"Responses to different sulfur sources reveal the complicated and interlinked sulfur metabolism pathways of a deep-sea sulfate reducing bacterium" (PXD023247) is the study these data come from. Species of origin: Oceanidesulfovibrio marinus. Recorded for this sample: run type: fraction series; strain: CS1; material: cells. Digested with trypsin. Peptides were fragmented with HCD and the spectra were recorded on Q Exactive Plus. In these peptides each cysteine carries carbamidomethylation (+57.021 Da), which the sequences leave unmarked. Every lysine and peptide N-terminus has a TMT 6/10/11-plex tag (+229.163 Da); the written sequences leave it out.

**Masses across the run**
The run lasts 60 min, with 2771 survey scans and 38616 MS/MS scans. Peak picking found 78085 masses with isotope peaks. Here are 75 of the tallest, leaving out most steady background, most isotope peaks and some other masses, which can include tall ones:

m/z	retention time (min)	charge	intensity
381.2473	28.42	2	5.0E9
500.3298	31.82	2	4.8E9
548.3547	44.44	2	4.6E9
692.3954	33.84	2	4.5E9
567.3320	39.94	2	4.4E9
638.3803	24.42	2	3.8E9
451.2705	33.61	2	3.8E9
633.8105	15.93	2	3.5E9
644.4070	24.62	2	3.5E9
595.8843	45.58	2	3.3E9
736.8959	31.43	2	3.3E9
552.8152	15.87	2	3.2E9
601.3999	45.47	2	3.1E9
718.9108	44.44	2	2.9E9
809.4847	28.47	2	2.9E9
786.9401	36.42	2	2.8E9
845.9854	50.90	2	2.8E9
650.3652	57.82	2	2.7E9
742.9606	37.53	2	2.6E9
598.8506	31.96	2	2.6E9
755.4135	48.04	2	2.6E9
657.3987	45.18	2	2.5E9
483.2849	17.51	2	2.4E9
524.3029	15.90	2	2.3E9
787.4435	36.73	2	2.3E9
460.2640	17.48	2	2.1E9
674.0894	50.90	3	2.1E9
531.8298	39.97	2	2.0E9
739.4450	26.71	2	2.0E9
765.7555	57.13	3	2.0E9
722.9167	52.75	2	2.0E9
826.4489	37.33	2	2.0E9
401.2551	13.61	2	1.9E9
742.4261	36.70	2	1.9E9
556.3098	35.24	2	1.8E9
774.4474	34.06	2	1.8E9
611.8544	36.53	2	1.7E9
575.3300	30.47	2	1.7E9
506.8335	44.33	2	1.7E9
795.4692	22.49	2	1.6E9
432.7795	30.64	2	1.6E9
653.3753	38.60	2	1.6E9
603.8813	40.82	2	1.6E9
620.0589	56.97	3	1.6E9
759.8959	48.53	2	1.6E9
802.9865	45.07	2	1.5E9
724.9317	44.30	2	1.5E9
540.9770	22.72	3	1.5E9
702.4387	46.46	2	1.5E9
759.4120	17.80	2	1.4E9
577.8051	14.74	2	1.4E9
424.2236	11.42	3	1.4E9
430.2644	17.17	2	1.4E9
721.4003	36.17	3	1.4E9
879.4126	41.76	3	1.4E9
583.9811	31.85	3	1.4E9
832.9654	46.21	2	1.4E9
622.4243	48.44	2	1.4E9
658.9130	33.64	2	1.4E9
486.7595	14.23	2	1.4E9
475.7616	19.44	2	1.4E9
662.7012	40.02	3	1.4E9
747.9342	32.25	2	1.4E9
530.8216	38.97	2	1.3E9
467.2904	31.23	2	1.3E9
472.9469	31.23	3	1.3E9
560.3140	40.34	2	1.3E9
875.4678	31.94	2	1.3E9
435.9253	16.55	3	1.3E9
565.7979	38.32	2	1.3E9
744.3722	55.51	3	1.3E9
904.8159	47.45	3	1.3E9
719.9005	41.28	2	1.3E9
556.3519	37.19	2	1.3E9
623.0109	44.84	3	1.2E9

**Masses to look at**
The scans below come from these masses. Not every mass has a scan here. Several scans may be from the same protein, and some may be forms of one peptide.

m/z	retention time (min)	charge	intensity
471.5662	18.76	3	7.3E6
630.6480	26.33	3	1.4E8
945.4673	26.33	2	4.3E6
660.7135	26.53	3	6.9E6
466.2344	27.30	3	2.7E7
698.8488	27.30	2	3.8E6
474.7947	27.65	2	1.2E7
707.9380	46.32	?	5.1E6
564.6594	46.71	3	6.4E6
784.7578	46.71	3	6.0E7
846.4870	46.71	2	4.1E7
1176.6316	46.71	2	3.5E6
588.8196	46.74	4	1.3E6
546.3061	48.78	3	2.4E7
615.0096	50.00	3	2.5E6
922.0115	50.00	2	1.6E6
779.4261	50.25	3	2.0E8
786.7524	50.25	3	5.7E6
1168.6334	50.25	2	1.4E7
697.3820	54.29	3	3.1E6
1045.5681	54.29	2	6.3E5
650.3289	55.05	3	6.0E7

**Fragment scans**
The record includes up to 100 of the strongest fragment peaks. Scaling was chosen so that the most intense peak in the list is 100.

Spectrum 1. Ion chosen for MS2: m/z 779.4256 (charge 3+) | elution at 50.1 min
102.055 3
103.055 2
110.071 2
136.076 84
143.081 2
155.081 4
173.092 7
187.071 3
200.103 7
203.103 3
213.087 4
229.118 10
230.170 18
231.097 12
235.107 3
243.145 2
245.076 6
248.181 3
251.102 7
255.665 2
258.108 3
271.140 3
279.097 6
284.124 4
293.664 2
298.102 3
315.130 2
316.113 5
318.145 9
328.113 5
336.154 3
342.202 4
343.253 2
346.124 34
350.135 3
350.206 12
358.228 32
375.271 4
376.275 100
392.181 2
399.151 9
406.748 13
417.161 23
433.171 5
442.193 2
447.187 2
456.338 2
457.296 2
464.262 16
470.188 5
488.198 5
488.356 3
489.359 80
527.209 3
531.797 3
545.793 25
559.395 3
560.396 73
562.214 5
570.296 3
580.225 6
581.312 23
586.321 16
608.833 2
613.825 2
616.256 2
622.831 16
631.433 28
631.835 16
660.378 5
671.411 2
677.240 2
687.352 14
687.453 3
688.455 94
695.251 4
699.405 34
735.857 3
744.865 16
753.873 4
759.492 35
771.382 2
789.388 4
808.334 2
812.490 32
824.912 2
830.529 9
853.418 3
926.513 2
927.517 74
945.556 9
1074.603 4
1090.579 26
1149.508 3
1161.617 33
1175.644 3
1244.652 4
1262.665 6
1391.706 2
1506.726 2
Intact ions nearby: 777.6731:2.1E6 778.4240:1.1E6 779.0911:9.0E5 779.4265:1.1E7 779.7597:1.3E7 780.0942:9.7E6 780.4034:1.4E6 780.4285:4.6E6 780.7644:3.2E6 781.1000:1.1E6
Assignment: QPMLLDYATEDAAGAALK
Certainty: very high
Peak identities: 376.275 is y_1; 489.359 is y_2; 560.396 is y_3; 631.433 is y_4; 688.455 is y_5; 759.492 is y_6; 830.529 is y_7; 945.556 is y_8; 1074.603 is y_9; 1175.644 is y_10; 358.228 is b_1; 586.321 is b_3; 699.405 is b_4; 812.490 is b_5; 927.517 is b_6; 1090.579 is b_7; 1161.617 is b_8; 1262.665 is b_9; 1391.706 is b_10; 1506.726 is b_11; 1244.652 is b_9-H2O; 671.411 is a_4; 143.081 is AA internal; 155.081 is AT-H2O internal; 173.092 is AT internal; 187.071 is DA internal; 200.103 is AAG internal; 203.103 is TE-CO internal; 213.087 is TE-H2O internal; 229.118 is LD internal; 231.097 is TE internal; 235.107 is YA internal; 245.076 is ED internal; 251.102 is DY-CO internal; 258.108 is DAA internal; 271.140 is AAGA internal; 279.097 is DY internal; 298.102 is EDA-H2O internal; 315.130 is DAAG internal; 316.113 is EDA internal; 318.145 is YAT-H2O internal; 328.113 is TED-H2O internal; 336.154 is YAT internal; 342.202 is LLD internal; 346.124 is TED internal; 350.135 is DYA internal; 392.181 is LDY internal; 417.161 is ATED internal; 570.296 is PMLLD internal; 102.055 is immonium E; 136.076 is immonium Y; 230.170 is whole tag

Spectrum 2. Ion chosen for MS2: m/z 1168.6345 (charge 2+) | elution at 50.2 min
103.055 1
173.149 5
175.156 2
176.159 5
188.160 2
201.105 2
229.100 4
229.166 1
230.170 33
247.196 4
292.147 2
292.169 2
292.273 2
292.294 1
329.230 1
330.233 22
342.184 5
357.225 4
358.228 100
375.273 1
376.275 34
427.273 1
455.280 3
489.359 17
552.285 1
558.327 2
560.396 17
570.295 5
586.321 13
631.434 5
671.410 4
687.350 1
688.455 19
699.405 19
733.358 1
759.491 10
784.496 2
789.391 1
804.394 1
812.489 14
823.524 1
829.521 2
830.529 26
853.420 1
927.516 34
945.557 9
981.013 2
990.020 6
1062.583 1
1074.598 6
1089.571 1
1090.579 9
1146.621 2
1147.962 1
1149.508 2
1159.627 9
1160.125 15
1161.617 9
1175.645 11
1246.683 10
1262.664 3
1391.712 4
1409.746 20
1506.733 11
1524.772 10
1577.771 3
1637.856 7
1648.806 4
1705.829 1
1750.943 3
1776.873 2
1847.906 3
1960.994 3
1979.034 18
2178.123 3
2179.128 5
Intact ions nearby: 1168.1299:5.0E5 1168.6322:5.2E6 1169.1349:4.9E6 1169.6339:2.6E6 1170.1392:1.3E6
The same neutral mass as scan 1, in a different charge state and at about the same time. The peaks in common include scan 1's y_3, y_4, y_5, y_6, y_7, y_8, y_9 and y_10.
Assignment: QPMLLDYATEDAAGAALK
Certainty: very high
Peak identities: 376.275 is y_1; 489.359 is y_2; 560.396 is y_3; 631.434 is y_4; 688.455 is y_5; 759.491 is y_6; 830.529 is y_7; 945.557 is y_8; 1074.598 is y_9; 1175.645 is y_10; 1246.683 is y_11; 1409.746 is y_12; 1524.772 is y_13; 1637.856 is y_14; 1750.943 is y_15; 1979.034 is y_17; 990.020 is y_17 2+; 358.228 is b_1; 455.280 is b_2; 586.321 is b_3; 699.405 is b_4; 812.489 is b_5; 927.516 is b_6; 1090.579 is b_7; 1161.617 is b_8; 1262.664 is b_9; 1391.712 is b_10; 1506.733 is b_11; 1577.771 is b_12; 1648.806 is b_13; 1705.829 is b_14; 1776.873 is b_15; 1847.906 is b_16; 1960.994 is b_17; 981.013 is y_17-H2O 2+; 330.233 is a_1; 558.327 is a_3; 671.410 is a_4; 784.496 is a_5; 1062.583 is a_7; 1159.627 is parent-H2O 2+; 1160.125 is parent-NH3 2+; 201.105 is PM-CO internal; 229.100 is PM internal; 342.184 is PML internal; 570.295 is PMLLD internal; 733.358 is PMLLDY internal; 230.170 is whole tag

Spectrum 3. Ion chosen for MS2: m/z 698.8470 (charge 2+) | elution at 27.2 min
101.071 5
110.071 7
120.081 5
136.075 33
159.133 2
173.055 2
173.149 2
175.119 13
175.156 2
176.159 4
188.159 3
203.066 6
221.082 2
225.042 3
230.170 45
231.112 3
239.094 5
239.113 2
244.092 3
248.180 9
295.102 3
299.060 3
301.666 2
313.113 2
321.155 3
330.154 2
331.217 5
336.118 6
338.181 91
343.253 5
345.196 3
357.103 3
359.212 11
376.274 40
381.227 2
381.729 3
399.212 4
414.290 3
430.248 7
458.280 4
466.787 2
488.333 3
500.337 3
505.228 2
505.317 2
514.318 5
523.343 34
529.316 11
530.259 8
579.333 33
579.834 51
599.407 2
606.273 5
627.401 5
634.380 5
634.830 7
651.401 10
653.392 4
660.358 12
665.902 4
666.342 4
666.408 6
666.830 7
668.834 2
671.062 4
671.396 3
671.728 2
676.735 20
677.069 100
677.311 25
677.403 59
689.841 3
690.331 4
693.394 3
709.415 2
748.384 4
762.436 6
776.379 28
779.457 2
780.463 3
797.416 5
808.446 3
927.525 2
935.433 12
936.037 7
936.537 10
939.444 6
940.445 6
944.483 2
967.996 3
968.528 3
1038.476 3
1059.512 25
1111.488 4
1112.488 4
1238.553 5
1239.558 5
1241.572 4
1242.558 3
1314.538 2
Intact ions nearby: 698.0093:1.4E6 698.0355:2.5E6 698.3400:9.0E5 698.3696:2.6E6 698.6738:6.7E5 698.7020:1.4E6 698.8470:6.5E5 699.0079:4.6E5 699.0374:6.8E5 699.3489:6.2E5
Assignment: EAVMHFDYR
Certainty: very high
Peak identities: 175.119 is y_1; 338.181 is y_2; 1038.476 is y_8; 359.212 is b_1; 430.248 is b_2; 529.316 is b_3; 660.358 is b_4; 797.416 is b_5; 399.212 is b_5 2+; 944.483 is b_6; 1059.512 is b_7; 530.259 is b_7 2+; 321.155 is y_2-NH3; 331.217 is a_1; 689.841 is parent-H2O 2+; 690.331 is parent-NH3 2+; 110.071 is immonium H; 120.081 is immonium F; 136.075 is immonium Y; 230.170 is whole tag
Another precursor seems to contribute: DCTAVYGDSDQQFK [z=3] - 376.274 is y_1; 505.228 is b_2; 523.343 is y_2; 606.273 is b_3; 651.401 is y_3; 677.311 is b_4; 776.379 is b_5; 779.457 is y_4; 939.444 is b_6; 1111.488 is b_8

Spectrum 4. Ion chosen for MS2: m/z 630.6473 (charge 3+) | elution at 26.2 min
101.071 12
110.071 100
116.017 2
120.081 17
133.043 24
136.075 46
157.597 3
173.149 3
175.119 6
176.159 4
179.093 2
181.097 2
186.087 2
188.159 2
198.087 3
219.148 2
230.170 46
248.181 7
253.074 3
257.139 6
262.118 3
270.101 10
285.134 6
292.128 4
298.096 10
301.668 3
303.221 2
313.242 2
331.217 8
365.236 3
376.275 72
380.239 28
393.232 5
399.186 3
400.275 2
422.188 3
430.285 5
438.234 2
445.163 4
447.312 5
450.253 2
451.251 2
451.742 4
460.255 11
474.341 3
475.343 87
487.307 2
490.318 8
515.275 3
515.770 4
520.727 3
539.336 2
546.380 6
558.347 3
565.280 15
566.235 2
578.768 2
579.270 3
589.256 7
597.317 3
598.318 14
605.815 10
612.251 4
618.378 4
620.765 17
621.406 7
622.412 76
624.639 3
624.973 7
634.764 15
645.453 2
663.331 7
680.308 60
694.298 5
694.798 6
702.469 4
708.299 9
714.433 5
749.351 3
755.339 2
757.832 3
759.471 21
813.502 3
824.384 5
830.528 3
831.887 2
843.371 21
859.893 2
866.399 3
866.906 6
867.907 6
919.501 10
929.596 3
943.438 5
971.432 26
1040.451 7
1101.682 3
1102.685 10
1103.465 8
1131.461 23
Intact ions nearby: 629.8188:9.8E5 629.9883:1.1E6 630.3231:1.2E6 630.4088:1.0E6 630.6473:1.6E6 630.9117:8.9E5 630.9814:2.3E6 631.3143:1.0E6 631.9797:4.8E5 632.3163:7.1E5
Assignment: YGDDYQCHFVK
Certainty: very high
Peak identities: 376.275 is y_1; 475.343 is y_2; 622.412 is y_3; 759.471 is y_4; 380.239 is y_4 2+; 919.501 is y_5; 460.255 is y_5 2+; 605.815 is y_7 2+; 663.331 is y_8 2+; 749.351 is y_10 2+; 393.232 is b_1; 450.253 is b_2; 565.280 is b_3; 680.308 is b_4; 843.371 is b_5; 971.432 is b_6; 1131.461 is b_7; 634.764 is b_8 2+; 708.299 is b_9 2+; 757.832 is b_10 2+; 451.742 is y_5-NH3 2+; 515.770 is y_6-NH3 2+; 365.236 is a_1; 943.438 is a_6; 1103.465 is a_7; 624.639 is parent-H2O 3+; 624.973 is parent-NH3 3+; 257.139 is HF-CO internal; 270.101 is CH-CO internal; 285.134 is HF internal; 292.128 is YQ internal; 298.096 is CH internal; 445.163 is CHF internal; 101.071 is immonium Q; 110.071 is immonium H; 120.081 is immonium F; 133.043 is immonium C(cam); 136.075 is immonium Y; 230.170 is whole tag

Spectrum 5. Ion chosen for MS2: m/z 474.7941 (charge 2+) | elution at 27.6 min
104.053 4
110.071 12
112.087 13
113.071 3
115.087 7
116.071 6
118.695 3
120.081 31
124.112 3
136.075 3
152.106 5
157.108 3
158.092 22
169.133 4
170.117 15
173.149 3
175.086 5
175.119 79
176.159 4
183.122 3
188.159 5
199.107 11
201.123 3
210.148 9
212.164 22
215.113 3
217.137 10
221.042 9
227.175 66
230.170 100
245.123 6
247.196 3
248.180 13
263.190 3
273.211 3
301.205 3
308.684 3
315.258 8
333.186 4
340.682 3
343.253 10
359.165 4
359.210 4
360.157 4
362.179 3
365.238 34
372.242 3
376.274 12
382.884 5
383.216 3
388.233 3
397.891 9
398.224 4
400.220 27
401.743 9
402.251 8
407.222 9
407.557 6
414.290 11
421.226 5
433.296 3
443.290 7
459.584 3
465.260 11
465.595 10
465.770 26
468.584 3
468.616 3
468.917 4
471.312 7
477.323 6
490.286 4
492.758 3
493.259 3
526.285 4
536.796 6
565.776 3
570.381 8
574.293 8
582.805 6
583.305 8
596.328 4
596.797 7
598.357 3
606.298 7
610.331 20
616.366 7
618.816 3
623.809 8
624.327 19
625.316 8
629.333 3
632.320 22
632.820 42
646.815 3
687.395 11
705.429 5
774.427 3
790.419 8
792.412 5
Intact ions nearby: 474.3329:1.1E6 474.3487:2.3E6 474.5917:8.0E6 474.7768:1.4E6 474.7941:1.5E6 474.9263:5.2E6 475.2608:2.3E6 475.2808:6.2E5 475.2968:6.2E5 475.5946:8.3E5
Assignment: AAVVFGR
Certainty: low
Peak identities: 175.119 is y_1; 301.205 is b_1; 372.242 is b_2; 471.312 is b_3; 570.381 is b_4; 157.108 is y_1-H2O; 158.092 is y_1-NH3; 215.113 is y_2-NH3; 362.179 is y_3-NH3; 273.211 is a_1; 112.087 is immonium R-NH3; 120.081 is immonium F; 230.170 is whole tag

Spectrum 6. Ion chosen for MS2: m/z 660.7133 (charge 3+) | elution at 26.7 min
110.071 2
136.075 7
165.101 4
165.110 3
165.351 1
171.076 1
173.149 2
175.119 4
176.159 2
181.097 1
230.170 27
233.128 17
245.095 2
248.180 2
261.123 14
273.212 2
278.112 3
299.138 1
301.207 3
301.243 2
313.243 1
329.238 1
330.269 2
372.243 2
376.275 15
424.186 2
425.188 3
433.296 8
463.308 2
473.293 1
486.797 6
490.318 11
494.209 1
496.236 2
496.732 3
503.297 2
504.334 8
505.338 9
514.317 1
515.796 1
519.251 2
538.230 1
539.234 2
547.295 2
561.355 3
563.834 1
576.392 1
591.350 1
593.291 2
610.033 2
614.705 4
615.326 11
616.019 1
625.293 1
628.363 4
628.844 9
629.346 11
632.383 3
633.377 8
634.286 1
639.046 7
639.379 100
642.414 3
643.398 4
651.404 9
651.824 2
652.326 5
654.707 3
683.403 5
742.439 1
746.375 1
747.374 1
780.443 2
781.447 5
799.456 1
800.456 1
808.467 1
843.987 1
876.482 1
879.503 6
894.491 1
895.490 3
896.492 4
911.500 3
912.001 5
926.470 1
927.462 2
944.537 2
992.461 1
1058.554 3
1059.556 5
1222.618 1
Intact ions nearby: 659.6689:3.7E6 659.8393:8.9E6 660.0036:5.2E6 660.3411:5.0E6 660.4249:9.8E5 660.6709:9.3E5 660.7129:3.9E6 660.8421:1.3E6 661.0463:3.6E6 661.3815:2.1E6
Assignment: AAQDKPGMM(+15.99)LSK
Certainty: moderate
Could also be: AAQDKPGM(+15.99)MLSK - very low
The site of the modification is ambiguous.
Peak identities (best match): 376.275 is y_1; 463.308 is y_2; 576.392 is y_3; 683.403 is y_8 2+; 301.207 is b_1; 372.243 is b_2; 615.326 is b_4; 486.797 is b_5 2+; 563.834 is b_7 2+; 944.537 is y_7-CH4SO; 651.404 is y_8-CH4SO 2+; 273.212 is a_1; 639.379 is parent-CH4SO 3+; 654.707 is parent-H2O 3+; 230.170 is whole tag

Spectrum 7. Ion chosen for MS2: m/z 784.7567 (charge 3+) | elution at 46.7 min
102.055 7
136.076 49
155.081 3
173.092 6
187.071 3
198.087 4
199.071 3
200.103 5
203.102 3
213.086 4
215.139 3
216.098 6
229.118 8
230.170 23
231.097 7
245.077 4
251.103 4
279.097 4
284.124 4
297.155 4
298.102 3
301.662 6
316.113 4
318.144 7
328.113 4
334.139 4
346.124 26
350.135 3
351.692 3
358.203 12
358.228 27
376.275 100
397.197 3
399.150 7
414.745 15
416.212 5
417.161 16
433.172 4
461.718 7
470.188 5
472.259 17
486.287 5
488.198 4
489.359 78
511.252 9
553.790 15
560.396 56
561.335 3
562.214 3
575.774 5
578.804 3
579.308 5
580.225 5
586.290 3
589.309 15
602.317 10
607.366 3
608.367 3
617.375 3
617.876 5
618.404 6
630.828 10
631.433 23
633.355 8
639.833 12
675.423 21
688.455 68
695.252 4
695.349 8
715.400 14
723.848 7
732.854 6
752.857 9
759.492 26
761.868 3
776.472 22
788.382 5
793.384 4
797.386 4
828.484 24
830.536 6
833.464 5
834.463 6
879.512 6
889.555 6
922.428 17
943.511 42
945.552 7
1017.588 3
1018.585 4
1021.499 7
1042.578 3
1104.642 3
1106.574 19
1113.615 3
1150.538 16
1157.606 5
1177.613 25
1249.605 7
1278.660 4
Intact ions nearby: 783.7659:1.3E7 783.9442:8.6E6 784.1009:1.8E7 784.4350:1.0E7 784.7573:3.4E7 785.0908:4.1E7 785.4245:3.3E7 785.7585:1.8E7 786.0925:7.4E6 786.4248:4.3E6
Against scan 1, the neutral mass is about 15.99 Da heavier. The peaks in common include that scan's y_1, y_2, y_3, y_4, y_5, y_6, y_7 and y_8. Moved by the same mass: scan 1's b_3 to 602.317, b_4 to 715.400, b_5 to 828.484, b_6 to 943.511, b_7 to 1106.574.
Assignment: QPM(+15.99)LLDYATEDAAGAALK
Certainty: very high
Peak identities: 376.275 is y_1; 489.359 is y_2; 560.396 is y_3; 631.433 is y_4; 688.455 is y_5; 759.492 is y_6; 830.536 is y_7; 945.552 is y_8; 358.228 is b_1; 602.317 is b_3; 715.400 is b_4; 828.484 is b_5; 943.511 is b_6; 1106.574 is b_7; 1177.613 is b_8; 1278.660 is b_9; 879.512 is b_6-CH4SO; 1042.578 is b_7-CH4SO; 1113.615 is b_8-CH4SO; 155.081 is AT-H2O internal; 173.092 is AT internal; 187.071 is DA internal; 200.103 is AAG internal; 203.102 is TE-CO internal; 213.086 is TE-H2O internal; 229.118 is LD internal; 231.097 is TE internal; 245.077 is ED internal; 251.103 is DY-CO internal; 279.097 is DY internal; 298.102 is EDA-H2O internal; 316.113 is EDA internal; 328.113 is TED-H2O internal; 346.124 is TED internal; 350.135 is DYA internal; 417.161 is ATED internal; 586.290 is PM(+15.99)LLD internal; 102.055 is immonium E; 136.076 is immonium Y; 230.170 is whole tag

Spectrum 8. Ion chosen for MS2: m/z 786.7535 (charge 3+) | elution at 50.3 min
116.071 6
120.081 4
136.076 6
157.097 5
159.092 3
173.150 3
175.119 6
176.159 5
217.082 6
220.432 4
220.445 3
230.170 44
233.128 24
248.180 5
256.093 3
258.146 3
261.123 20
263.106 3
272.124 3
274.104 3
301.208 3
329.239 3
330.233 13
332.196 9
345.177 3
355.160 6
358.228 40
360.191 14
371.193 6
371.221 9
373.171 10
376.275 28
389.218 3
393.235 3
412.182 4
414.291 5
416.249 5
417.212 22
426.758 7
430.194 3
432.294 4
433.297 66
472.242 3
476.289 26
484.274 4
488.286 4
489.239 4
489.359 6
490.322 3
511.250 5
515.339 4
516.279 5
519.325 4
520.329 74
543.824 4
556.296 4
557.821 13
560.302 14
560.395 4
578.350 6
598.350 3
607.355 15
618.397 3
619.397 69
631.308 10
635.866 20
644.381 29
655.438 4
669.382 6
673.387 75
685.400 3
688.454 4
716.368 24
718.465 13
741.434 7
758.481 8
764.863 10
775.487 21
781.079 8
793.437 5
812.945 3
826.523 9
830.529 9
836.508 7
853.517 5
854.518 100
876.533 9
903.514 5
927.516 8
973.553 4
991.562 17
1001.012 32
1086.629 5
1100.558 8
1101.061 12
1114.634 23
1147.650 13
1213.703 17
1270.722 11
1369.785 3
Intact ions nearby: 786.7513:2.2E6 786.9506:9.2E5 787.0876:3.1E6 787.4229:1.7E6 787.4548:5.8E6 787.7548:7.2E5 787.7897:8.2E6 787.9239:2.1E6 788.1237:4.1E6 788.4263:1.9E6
Assignment: QPMLLDYATEDAAGAALK with a sodium ion in place of a proton (+21.982 Da) (unlocalised)
Certainty: very low
Peak identities: 376.275 is y_1; 489.359 is y_2; 560.395 is y_3; 688.454 is y_5; 830.529 is y_7; 484.274 is y_8 2+; 716.368 is y_12 2+; 1001.012 is y_17 2+; 358.228 is b_1; 927.516 is b_6; 330.233 is a_1; 781.079 is parent-NH3 3+; 136.076 is immonium Y; 230.170 is whole tag

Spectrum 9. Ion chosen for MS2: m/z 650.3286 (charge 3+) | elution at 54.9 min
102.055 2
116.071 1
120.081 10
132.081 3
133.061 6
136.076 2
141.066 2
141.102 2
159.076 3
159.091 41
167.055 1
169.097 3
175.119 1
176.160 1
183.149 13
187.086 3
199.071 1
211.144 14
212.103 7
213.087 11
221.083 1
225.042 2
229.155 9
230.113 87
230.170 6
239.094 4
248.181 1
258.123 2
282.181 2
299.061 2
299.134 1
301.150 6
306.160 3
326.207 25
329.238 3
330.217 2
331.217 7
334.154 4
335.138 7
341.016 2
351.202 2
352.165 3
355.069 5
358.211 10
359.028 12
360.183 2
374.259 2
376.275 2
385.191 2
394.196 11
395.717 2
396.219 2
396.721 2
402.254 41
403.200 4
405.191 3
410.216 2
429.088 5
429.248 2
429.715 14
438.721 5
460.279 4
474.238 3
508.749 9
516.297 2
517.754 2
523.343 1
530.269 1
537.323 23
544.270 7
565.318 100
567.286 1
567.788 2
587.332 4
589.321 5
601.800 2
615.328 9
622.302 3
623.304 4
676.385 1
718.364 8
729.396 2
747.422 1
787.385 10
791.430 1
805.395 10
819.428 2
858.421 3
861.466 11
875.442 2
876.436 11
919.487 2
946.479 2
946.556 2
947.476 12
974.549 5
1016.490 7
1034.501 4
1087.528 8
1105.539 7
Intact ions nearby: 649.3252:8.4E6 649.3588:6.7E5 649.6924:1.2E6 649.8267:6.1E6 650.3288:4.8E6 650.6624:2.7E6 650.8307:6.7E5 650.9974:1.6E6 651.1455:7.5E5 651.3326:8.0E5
Assignment: unidentified

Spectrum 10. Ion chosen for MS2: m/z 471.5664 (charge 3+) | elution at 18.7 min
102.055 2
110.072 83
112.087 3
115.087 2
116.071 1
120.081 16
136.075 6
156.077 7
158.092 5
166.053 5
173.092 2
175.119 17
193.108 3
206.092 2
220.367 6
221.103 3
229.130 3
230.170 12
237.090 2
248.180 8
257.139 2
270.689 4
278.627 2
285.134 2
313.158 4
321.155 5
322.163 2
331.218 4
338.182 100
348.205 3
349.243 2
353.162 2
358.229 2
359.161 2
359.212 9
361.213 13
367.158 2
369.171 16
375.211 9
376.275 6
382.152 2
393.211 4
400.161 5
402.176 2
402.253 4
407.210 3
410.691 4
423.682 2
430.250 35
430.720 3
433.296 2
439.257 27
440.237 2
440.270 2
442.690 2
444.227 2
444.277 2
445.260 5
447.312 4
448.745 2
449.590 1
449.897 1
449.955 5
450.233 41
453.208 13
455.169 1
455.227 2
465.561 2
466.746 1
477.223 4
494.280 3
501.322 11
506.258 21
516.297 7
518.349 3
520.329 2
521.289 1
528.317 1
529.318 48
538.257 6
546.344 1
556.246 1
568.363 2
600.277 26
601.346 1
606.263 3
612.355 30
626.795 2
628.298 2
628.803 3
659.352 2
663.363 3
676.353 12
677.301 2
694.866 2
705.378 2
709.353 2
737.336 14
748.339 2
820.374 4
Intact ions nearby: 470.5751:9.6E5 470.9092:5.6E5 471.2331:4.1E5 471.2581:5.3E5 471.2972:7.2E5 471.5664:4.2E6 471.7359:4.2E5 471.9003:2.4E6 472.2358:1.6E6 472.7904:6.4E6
Relative to scan 3, the neutral mass is about 16.00 Da heavier. The peaks in common include that scan's b_1, b_2, b_3, y_1 and y_2. Moved by the same mass, divided by the ion's charge: that scan's b_4 to 676.353, b_5 2+ to 407.210, b_7 2+ to 538.257.
Assignment: EAVM(+15.99)HFDYR
Certainty: very high
Peak identities: 175.119 is y_1; 338.182 is y_2; 453.208 is y_3; 600.277 is y_4; 737.336 is y_5; 369.171 is y_5 2+; 442.690 is y_6 2+; 359.212 is b_1; 430.250 is b_2; 529.318 is b_3; 676.353 is b_4; 407.210 is b_5 2+; 538.257 is b_7 2+; 158.092 is y_1-NH3; 321.155 is y_2-NH3; 820.374 is y_6-CH4SO; 410.691 is y_6-CH4SO 2+; 612.355 is b_4-CH4SO; 331.218 is a_1; 402.253 is a_2; 501.322 is a_3; 450.233 is parent-CH4SO 3+; 465.561 is parent-H2O 3+; 257.139 is HF-CO internal; 285.134 is HF internal; 400.161 is HFD internal; 102.055 is immonium E; 110.072 is immonium H; 112.087 is immonium R-NH3; 120.081 is immonium F; 136.075 is immonium Y; 230.170 is whole tag

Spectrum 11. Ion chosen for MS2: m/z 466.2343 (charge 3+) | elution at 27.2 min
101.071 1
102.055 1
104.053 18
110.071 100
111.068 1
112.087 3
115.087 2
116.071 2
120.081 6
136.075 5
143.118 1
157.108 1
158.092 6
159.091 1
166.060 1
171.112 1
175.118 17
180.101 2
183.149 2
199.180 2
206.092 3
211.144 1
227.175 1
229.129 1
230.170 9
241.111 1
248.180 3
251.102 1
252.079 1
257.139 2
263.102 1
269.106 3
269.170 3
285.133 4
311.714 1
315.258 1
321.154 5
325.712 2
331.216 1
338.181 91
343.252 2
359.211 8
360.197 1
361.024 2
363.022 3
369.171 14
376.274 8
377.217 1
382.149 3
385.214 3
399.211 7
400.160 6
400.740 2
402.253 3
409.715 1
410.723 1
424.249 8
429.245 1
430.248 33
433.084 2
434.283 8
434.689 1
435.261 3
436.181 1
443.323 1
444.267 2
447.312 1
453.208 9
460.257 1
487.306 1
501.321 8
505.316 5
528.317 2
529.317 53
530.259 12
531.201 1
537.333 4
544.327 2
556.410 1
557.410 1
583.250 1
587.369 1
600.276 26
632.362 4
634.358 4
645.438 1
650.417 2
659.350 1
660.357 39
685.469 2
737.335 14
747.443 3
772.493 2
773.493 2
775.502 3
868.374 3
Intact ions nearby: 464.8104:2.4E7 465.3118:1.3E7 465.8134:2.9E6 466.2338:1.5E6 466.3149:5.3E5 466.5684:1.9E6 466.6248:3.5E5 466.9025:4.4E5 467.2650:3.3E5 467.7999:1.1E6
Same neutral mass as scan 3, at another charge and at about the same time. Recurring here: that scan's b_1, b_2, b_3, b_4, b_5 2+, b_7 2+, y_1 and y_2.
Assignment: EAVMHFDYR
Certainty: very high
Peak identities: 175.118 is y_1; 338.181 is y_2; 453.208 is y_3; 600.276 is y_4; 737.335 is y_5; 369.171 is y_5 2+; 868.374 is y_6; 434.689 is y_6 2+; 359.211 is b_1; 430.248 is b_2; 529.317 is b_3; 660.357 is b_4; 399.211 is b_5 2+; 530.259 is b_7 2+; 157.108 is y_1-H2O; 158.092 is y_1-NH3; 321.154 is y_2-NH3; 436.181 is y_3-NH3; 583.250 is y_4-NH3; 331.216 is a_1; 402.253 is a_2; 501.321 is a_3; 632.362 is a_4; 143.118 is AV-CO internal; 171.112 is AV internal; 241.111 is MH-CO internal; 257.139 is HF-CO internal; 263.102 is FD internal; 269.106 is MH internal; 285.133 is HF internal; 400.160 is HFD internal; 531.201 is MHFD internal; 102.055 is immonium E; 104.053 is immonium M; 110.071 is immonium H; 112.087 is immonium R-NH3; 120.081 is immonium F; 136.075 is immonium Y; 230.170 is whole tag
Another precursor seems to contribute: GHILLEEK [z=3] - 376.274 is y_1; 424.249 is b_2; 505.316 is y_2; 537.333 is b_3; 634.358 is y_3; 650.417 is b_4; 747.443 is y_4

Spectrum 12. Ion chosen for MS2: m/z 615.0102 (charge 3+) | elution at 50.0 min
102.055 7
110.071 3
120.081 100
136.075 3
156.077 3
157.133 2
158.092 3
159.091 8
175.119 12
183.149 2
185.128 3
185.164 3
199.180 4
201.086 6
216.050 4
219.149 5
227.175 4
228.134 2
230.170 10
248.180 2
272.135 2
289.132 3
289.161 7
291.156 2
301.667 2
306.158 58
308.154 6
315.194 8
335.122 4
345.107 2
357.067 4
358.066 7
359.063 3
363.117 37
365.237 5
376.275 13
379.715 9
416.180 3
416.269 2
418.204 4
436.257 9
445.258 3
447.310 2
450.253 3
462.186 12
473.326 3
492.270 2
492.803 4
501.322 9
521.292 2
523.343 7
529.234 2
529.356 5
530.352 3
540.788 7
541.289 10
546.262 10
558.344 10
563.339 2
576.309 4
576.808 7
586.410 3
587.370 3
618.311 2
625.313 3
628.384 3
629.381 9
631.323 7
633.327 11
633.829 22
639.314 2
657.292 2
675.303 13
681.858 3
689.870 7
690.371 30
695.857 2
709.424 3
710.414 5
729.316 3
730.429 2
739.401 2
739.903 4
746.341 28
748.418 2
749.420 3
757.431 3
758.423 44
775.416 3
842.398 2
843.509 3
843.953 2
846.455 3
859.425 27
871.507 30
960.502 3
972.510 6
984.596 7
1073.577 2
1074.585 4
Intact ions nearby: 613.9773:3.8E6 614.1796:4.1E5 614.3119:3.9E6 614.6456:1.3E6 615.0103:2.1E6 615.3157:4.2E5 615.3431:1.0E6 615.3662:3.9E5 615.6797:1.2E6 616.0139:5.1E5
Assignment: TNIAELILAEQENR
Certainty: very high
Peak identities: 175.119 is y_1; 289.161 is y_2; 418.204 is y_3; 546.262 is y_4; 675.303 is y_5; 746.341 is y_6; 859.425 is y_7; 972.510 is y_8; 445.258 is b_2; 558.344 is b_3; 629.381 is b_4; 758.423 is b_5; 871.507 is b_6; 984.596 is b_7; 158.092 is y_1-NH3; 272.135 is y_2-NH3; 529.234 is y_4-NH3; 657.292 is y_5-H2O; 729.316 is y_6-NH3; 842.398 is y_7-NH3; 530.352 is a_3; 730.429 is a_5; 843.509 is a_6; 102.055 is immonium E; 230.170 is whole tag

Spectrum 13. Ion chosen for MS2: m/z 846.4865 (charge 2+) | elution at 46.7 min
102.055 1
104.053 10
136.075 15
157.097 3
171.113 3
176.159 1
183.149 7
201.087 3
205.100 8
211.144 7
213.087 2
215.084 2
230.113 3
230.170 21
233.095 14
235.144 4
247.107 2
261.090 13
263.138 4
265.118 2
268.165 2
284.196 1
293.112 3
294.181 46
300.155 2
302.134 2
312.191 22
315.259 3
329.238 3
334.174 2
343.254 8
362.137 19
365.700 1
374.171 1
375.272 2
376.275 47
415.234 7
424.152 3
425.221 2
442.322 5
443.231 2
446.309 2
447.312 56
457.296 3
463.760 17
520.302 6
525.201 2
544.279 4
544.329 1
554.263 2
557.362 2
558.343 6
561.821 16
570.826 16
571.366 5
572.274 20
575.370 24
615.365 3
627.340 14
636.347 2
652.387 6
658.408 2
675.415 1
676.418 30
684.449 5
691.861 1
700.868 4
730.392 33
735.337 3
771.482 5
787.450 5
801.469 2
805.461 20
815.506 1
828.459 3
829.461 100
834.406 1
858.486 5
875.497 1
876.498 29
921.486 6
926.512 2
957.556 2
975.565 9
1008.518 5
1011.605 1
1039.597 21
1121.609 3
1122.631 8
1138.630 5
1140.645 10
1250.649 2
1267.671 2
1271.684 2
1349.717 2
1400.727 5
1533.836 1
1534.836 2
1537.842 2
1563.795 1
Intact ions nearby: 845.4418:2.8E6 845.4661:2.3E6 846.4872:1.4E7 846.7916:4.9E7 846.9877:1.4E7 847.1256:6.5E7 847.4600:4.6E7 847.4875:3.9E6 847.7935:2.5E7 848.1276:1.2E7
Assignment: LVEISPGDFEK
Certainty: high
Peak identities: 376.275 is y_1; 652.387 is y_3; 921.486 is y_6; 1008.518 is y_7; 1121.609 is y_8; 1250.649 is y_9; 1349.717 is y_10; 343.254 is b_1; 442.322 is b_2; 571.366 is b_3; 684.449 is b_4; 771.482 is b_5; 315.259 is a_1; 102.055 is immonium E; 230.170 is whole tag
Another precursor seems to contribute: VQSADVPITMEYVAETQAK [z=3] - 447.312 is y_2; 457.296 is b_2; 544.329 is b_3; 575.370 is y_3; 615.365 is b_4; 676.418 is y_4; 730.392 is b_5; 805.461 is y_5; 829.461 is b_6; 876.498 is y_6; 926.512 is b_7; 975.565 is y_7; 1039.597 is b_8; 1138.630 is y_8; 1140.645 is b_9; 1267.671 is y_9; 1271.684 is b_10; 1400.727 is b_11; 1563.795 is b_12

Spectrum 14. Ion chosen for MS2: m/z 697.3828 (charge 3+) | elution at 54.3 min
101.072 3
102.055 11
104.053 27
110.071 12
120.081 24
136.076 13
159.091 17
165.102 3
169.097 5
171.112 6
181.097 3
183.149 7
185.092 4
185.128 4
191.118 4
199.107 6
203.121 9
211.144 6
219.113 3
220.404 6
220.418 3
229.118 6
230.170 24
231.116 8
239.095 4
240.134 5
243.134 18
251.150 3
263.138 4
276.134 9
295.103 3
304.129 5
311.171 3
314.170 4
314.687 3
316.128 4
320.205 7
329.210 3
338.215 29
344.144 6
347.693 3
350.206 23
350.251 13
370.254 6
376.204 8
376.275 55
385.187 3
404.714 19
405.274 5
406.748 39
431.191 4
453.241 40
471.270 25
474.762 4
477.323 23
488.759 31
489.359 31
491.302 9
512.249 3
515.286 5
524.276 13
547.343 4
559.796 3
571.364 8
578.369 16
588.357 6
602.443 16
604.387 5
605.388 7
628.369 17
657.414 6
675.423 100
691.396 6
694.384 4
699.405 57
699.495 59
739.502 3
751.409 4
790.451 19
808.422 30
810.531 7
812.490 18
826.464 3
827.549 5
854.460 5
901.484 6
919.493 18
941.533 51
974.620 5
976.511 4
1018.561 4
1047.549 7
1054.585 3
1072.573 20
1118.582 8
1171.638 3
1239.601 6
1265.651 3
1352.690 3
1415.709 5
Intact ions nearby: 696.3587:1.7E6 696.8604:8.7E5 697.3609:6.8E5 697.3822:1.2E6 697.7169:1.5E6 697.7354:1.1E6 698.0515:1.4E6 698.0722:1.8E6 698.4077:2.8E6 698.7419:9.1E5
Assignment: GPMLALEMVEDPTTK
Certainty: very high
Peak identities: 376.275 is y_1; 477.323 is y_2; 578.369 is y_3; 675.423 is y_4; 338.215 is y_4 2+; 790.451 is y_5; 919.493 is y_6; 1018.561 is y_7; 515.286 is b_3; 628.369 is b_4; 699.405 is b_5; 812.490 is b_6; 941.533 is b_7; 1072.573 is b_8; 1171.638 is b_9; 1415.709 is b_11; 657.414 is y_4-H2O; 329.210 is y_4-H2O 2+; 901.484 is y_6-H2O; 314.170 is ALE internal; 344.144 is VED internal; 102.055 is immonium E; 104.053 is immonium M; 230.170 is whole tag
Another precursor seems to contribute: AFVM(+15.99)GGPAAAFQPLLK [z=3] - 489.359 is y_2; 547.343 is b_3; 602.443 is y_3; 699.495 is y_4; 808.422 is b_6; 974.620 is y_6; 976.511 is b_8; 1047.549 is b_9; 1118.582 is b_10; 1265.651 is b_11

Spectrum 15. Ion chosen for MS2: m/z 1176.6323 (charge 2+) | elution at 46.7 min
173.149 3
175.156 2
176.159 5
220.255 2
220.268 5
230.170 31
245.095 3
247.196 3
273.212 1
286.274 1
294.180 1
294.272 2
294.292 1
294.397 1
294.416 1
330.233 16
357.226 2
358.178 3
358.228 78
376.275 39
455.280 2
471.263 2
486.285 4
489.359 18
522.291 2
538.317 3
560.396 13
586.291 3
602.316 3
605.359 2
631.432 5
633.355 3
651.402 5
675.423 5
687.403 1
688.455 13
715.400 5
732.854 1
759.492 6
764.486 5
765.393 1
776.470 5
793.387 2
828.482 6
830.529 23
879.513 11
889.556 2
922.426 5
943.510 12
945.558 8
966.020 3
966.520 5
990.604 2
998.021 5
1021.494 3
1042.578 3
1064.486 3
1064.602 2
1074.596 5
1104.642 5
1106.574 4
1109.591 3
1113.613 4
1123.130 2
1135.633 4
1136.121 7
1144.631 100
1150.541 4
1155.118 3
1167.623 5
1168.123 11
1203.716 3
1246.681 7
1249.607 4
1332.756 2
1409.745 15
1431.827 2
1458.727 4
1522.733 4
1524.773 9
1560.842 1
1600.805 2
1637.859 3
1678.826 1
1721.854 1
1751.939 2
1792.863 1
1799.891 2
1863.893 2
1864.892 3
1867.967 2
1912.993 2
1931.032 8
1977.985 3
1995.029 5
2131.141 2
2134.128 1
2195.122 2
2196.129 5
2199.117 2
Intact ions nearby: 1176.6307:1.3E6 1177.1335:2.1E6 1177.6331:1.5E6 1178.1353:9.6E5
Same neutral mass as scan 7, at another charge and at about the same time. Shared peaks include that scan's y_1, y_2, y_3, y_4, y_5, y_6, y_7 and y_8.
Assignment: QPM(+15.99)LLDYATEDAAGAALK
Certainty: very high
Peak identities: 376.275 is y_1; 489.359 is y_2; 560.396 is y_3; 631.432 is y_4; 688.455 is y_5; 759.492 is y_6; 830.529 is y_7; 945.558 is y_8; 1074.596 is y_9; 1246.681 is y_11; 1409.745 is y_12; 1524.773 is y_13; 1637.859 is y_14; 1995.029 is y_17; 998.021 is y_17 2+; 358.228 is b_1; 455.280 is b_2; 602.316 is b_3; 715.400 is b_4; 828.482 is b_5; 943.510 is b_6; 1106.574 is b_7; 1522.733 is b_11; 1792.863 is b_15; 1863.893 is b_16; 1931.032 is y_17-CH4SO; 1977.985 is y_17-NH3; 966.020 is y_17-CH4SO 2+; 538.317 is b_3-CH4SO; 651.402 is b_4-CH4SO; 764.486 is b_5-CH4SO; 879.513 is b_6-CH4SO; 1042.578 is b_7-CH4SO; 1113.613 is b_8-CH4SO; 1458.727 is b_11-CH4SO; 1600.805 is b_13-CH4SO; 1799.891 is b_16-CH4SO; 1912.993 is b_17-CH4SO; 330.233 is a_1; 687.403 is a_4; 1144.631 is parent-CH4SO 2+; 1167.623 is parent-H2O 2+; 1168.123 is parent-NH3 2+; 245.095 is PM(+15.99) internal; 358.178 is PM(+15.99)L internal; 471.263 is PM(+15.99)LL internal; 586.291 is PM(+15.99)LLD internal; 230.170 is whole tag; 966.520 is y_17-CH4SO 2+ 13C; 1864.892 is b_16 13C

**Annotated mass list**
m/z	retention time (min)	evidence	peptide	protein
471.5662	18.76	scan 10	EAVM(+15.99)HFDYR	Hydrogenase iron-sulfur subunit (A0ABX6NEY9)
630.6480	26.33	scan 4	YGDDYQCHFVK	Hydrogenase iron-sulfur subunit (A0ABX6NEY9)
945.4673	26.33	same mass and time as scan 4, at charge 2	YGDDYQCHFVK	Hydrogenase iron-sulfur subunit (A0ABX6NEY9)
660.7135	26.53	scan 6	AAQDKPGMM(+15.99)LSK (site uncertain)	Hydrogenase iron-sulfur subunit (A0ABX6NEY9)
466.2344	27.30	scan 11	EAVMHFDYR	Hydrogenase iron-sulfur subunit (A0ABX6NEY9)
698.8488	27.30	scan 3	EAVMHFDYR	Hydrogenase iron-sulfur subunit (A0ABX6NEY9)
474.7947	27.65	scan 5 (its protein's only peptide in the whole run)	AAVVFGR (uncertain)	MFS transporter (A0ABX6NKL3), if the peptide is right (rests on one peptide)
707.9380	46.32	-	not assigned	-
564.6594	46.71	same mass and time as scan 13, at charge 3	LVEISPGDFEK	gabT
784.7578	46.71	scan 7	QPM(+15.99)LLDYATEDAAGAALK	Hydrogenase iron-sulfur subunit (A0ABX6NEY9)
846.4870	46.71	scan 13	LVEISPGDFEK	gabT
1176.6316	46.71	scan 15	QPM(+15.99)LLDYATEDAAGAALK	Hydrogenase iron-sulfur subunit (A0ABX6NEY9)
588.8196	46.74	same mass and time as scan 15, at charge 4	QPM(+15.99)LLDYATEDAAGAALK	Hydrogenase iron-sulfur subunit (A0ABX6NEY9)
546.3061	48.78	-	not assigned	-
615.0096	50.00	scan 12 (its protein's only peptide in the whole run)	TNIAELILAEQENR	DUF1980 domain-containing protein (A0A6P1ZMR8) (rests on one peptide)
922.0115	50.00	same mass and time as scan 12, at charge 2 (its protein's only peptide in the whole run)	TNIAELILAEQENR	DUF1980 domain-containing protein (A0A6P1ZMR8) (rests on one peptide)
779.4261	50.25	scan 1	QPMLLDYATEDAAGAALK	Hydrogenase iron-sulfur subunit (A0ABX6NEY9)
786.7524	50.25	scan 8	QPMLLDYATEDAAGAALK + a sodium ion in place of a proton (+21.982 Da) (site open) (only a guess)	Hydrogenase iron-sulfur subunit (A0ABX6NEY9), if the peptide is right
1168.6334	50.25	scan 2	QPMLLDYATEDAAGAALK	Hydrogenase iron-sulfur subunit (A0ABX6NEY9)
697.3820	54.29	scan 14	GPMLALEMVEDPTTK	gabT
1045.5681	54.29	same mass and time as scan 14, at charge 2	GPMLALEMVEDPTTK	gabT
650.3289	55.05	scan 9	not assigned	-

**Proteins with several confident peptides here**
- Scans 1, 2, 3, 4, 6, 7, 10, 11 and 15: 4 peptides of Hydrogenase iron-sulfur subunit (E8L03_09640, A0ABX6NEY9). These scans cover residues 407-418, 464-472, 511-528 and 695-705 of its 766 residues. Scan 8 may belong here too.
- Scans 13 and 14: 2 peptides of 4-aminobutyrate--2-oxoglutarate transaminase (gabT, A0A6P1ZDB3). These scans cover residues 94-104 and 360-374 of its 434 residues.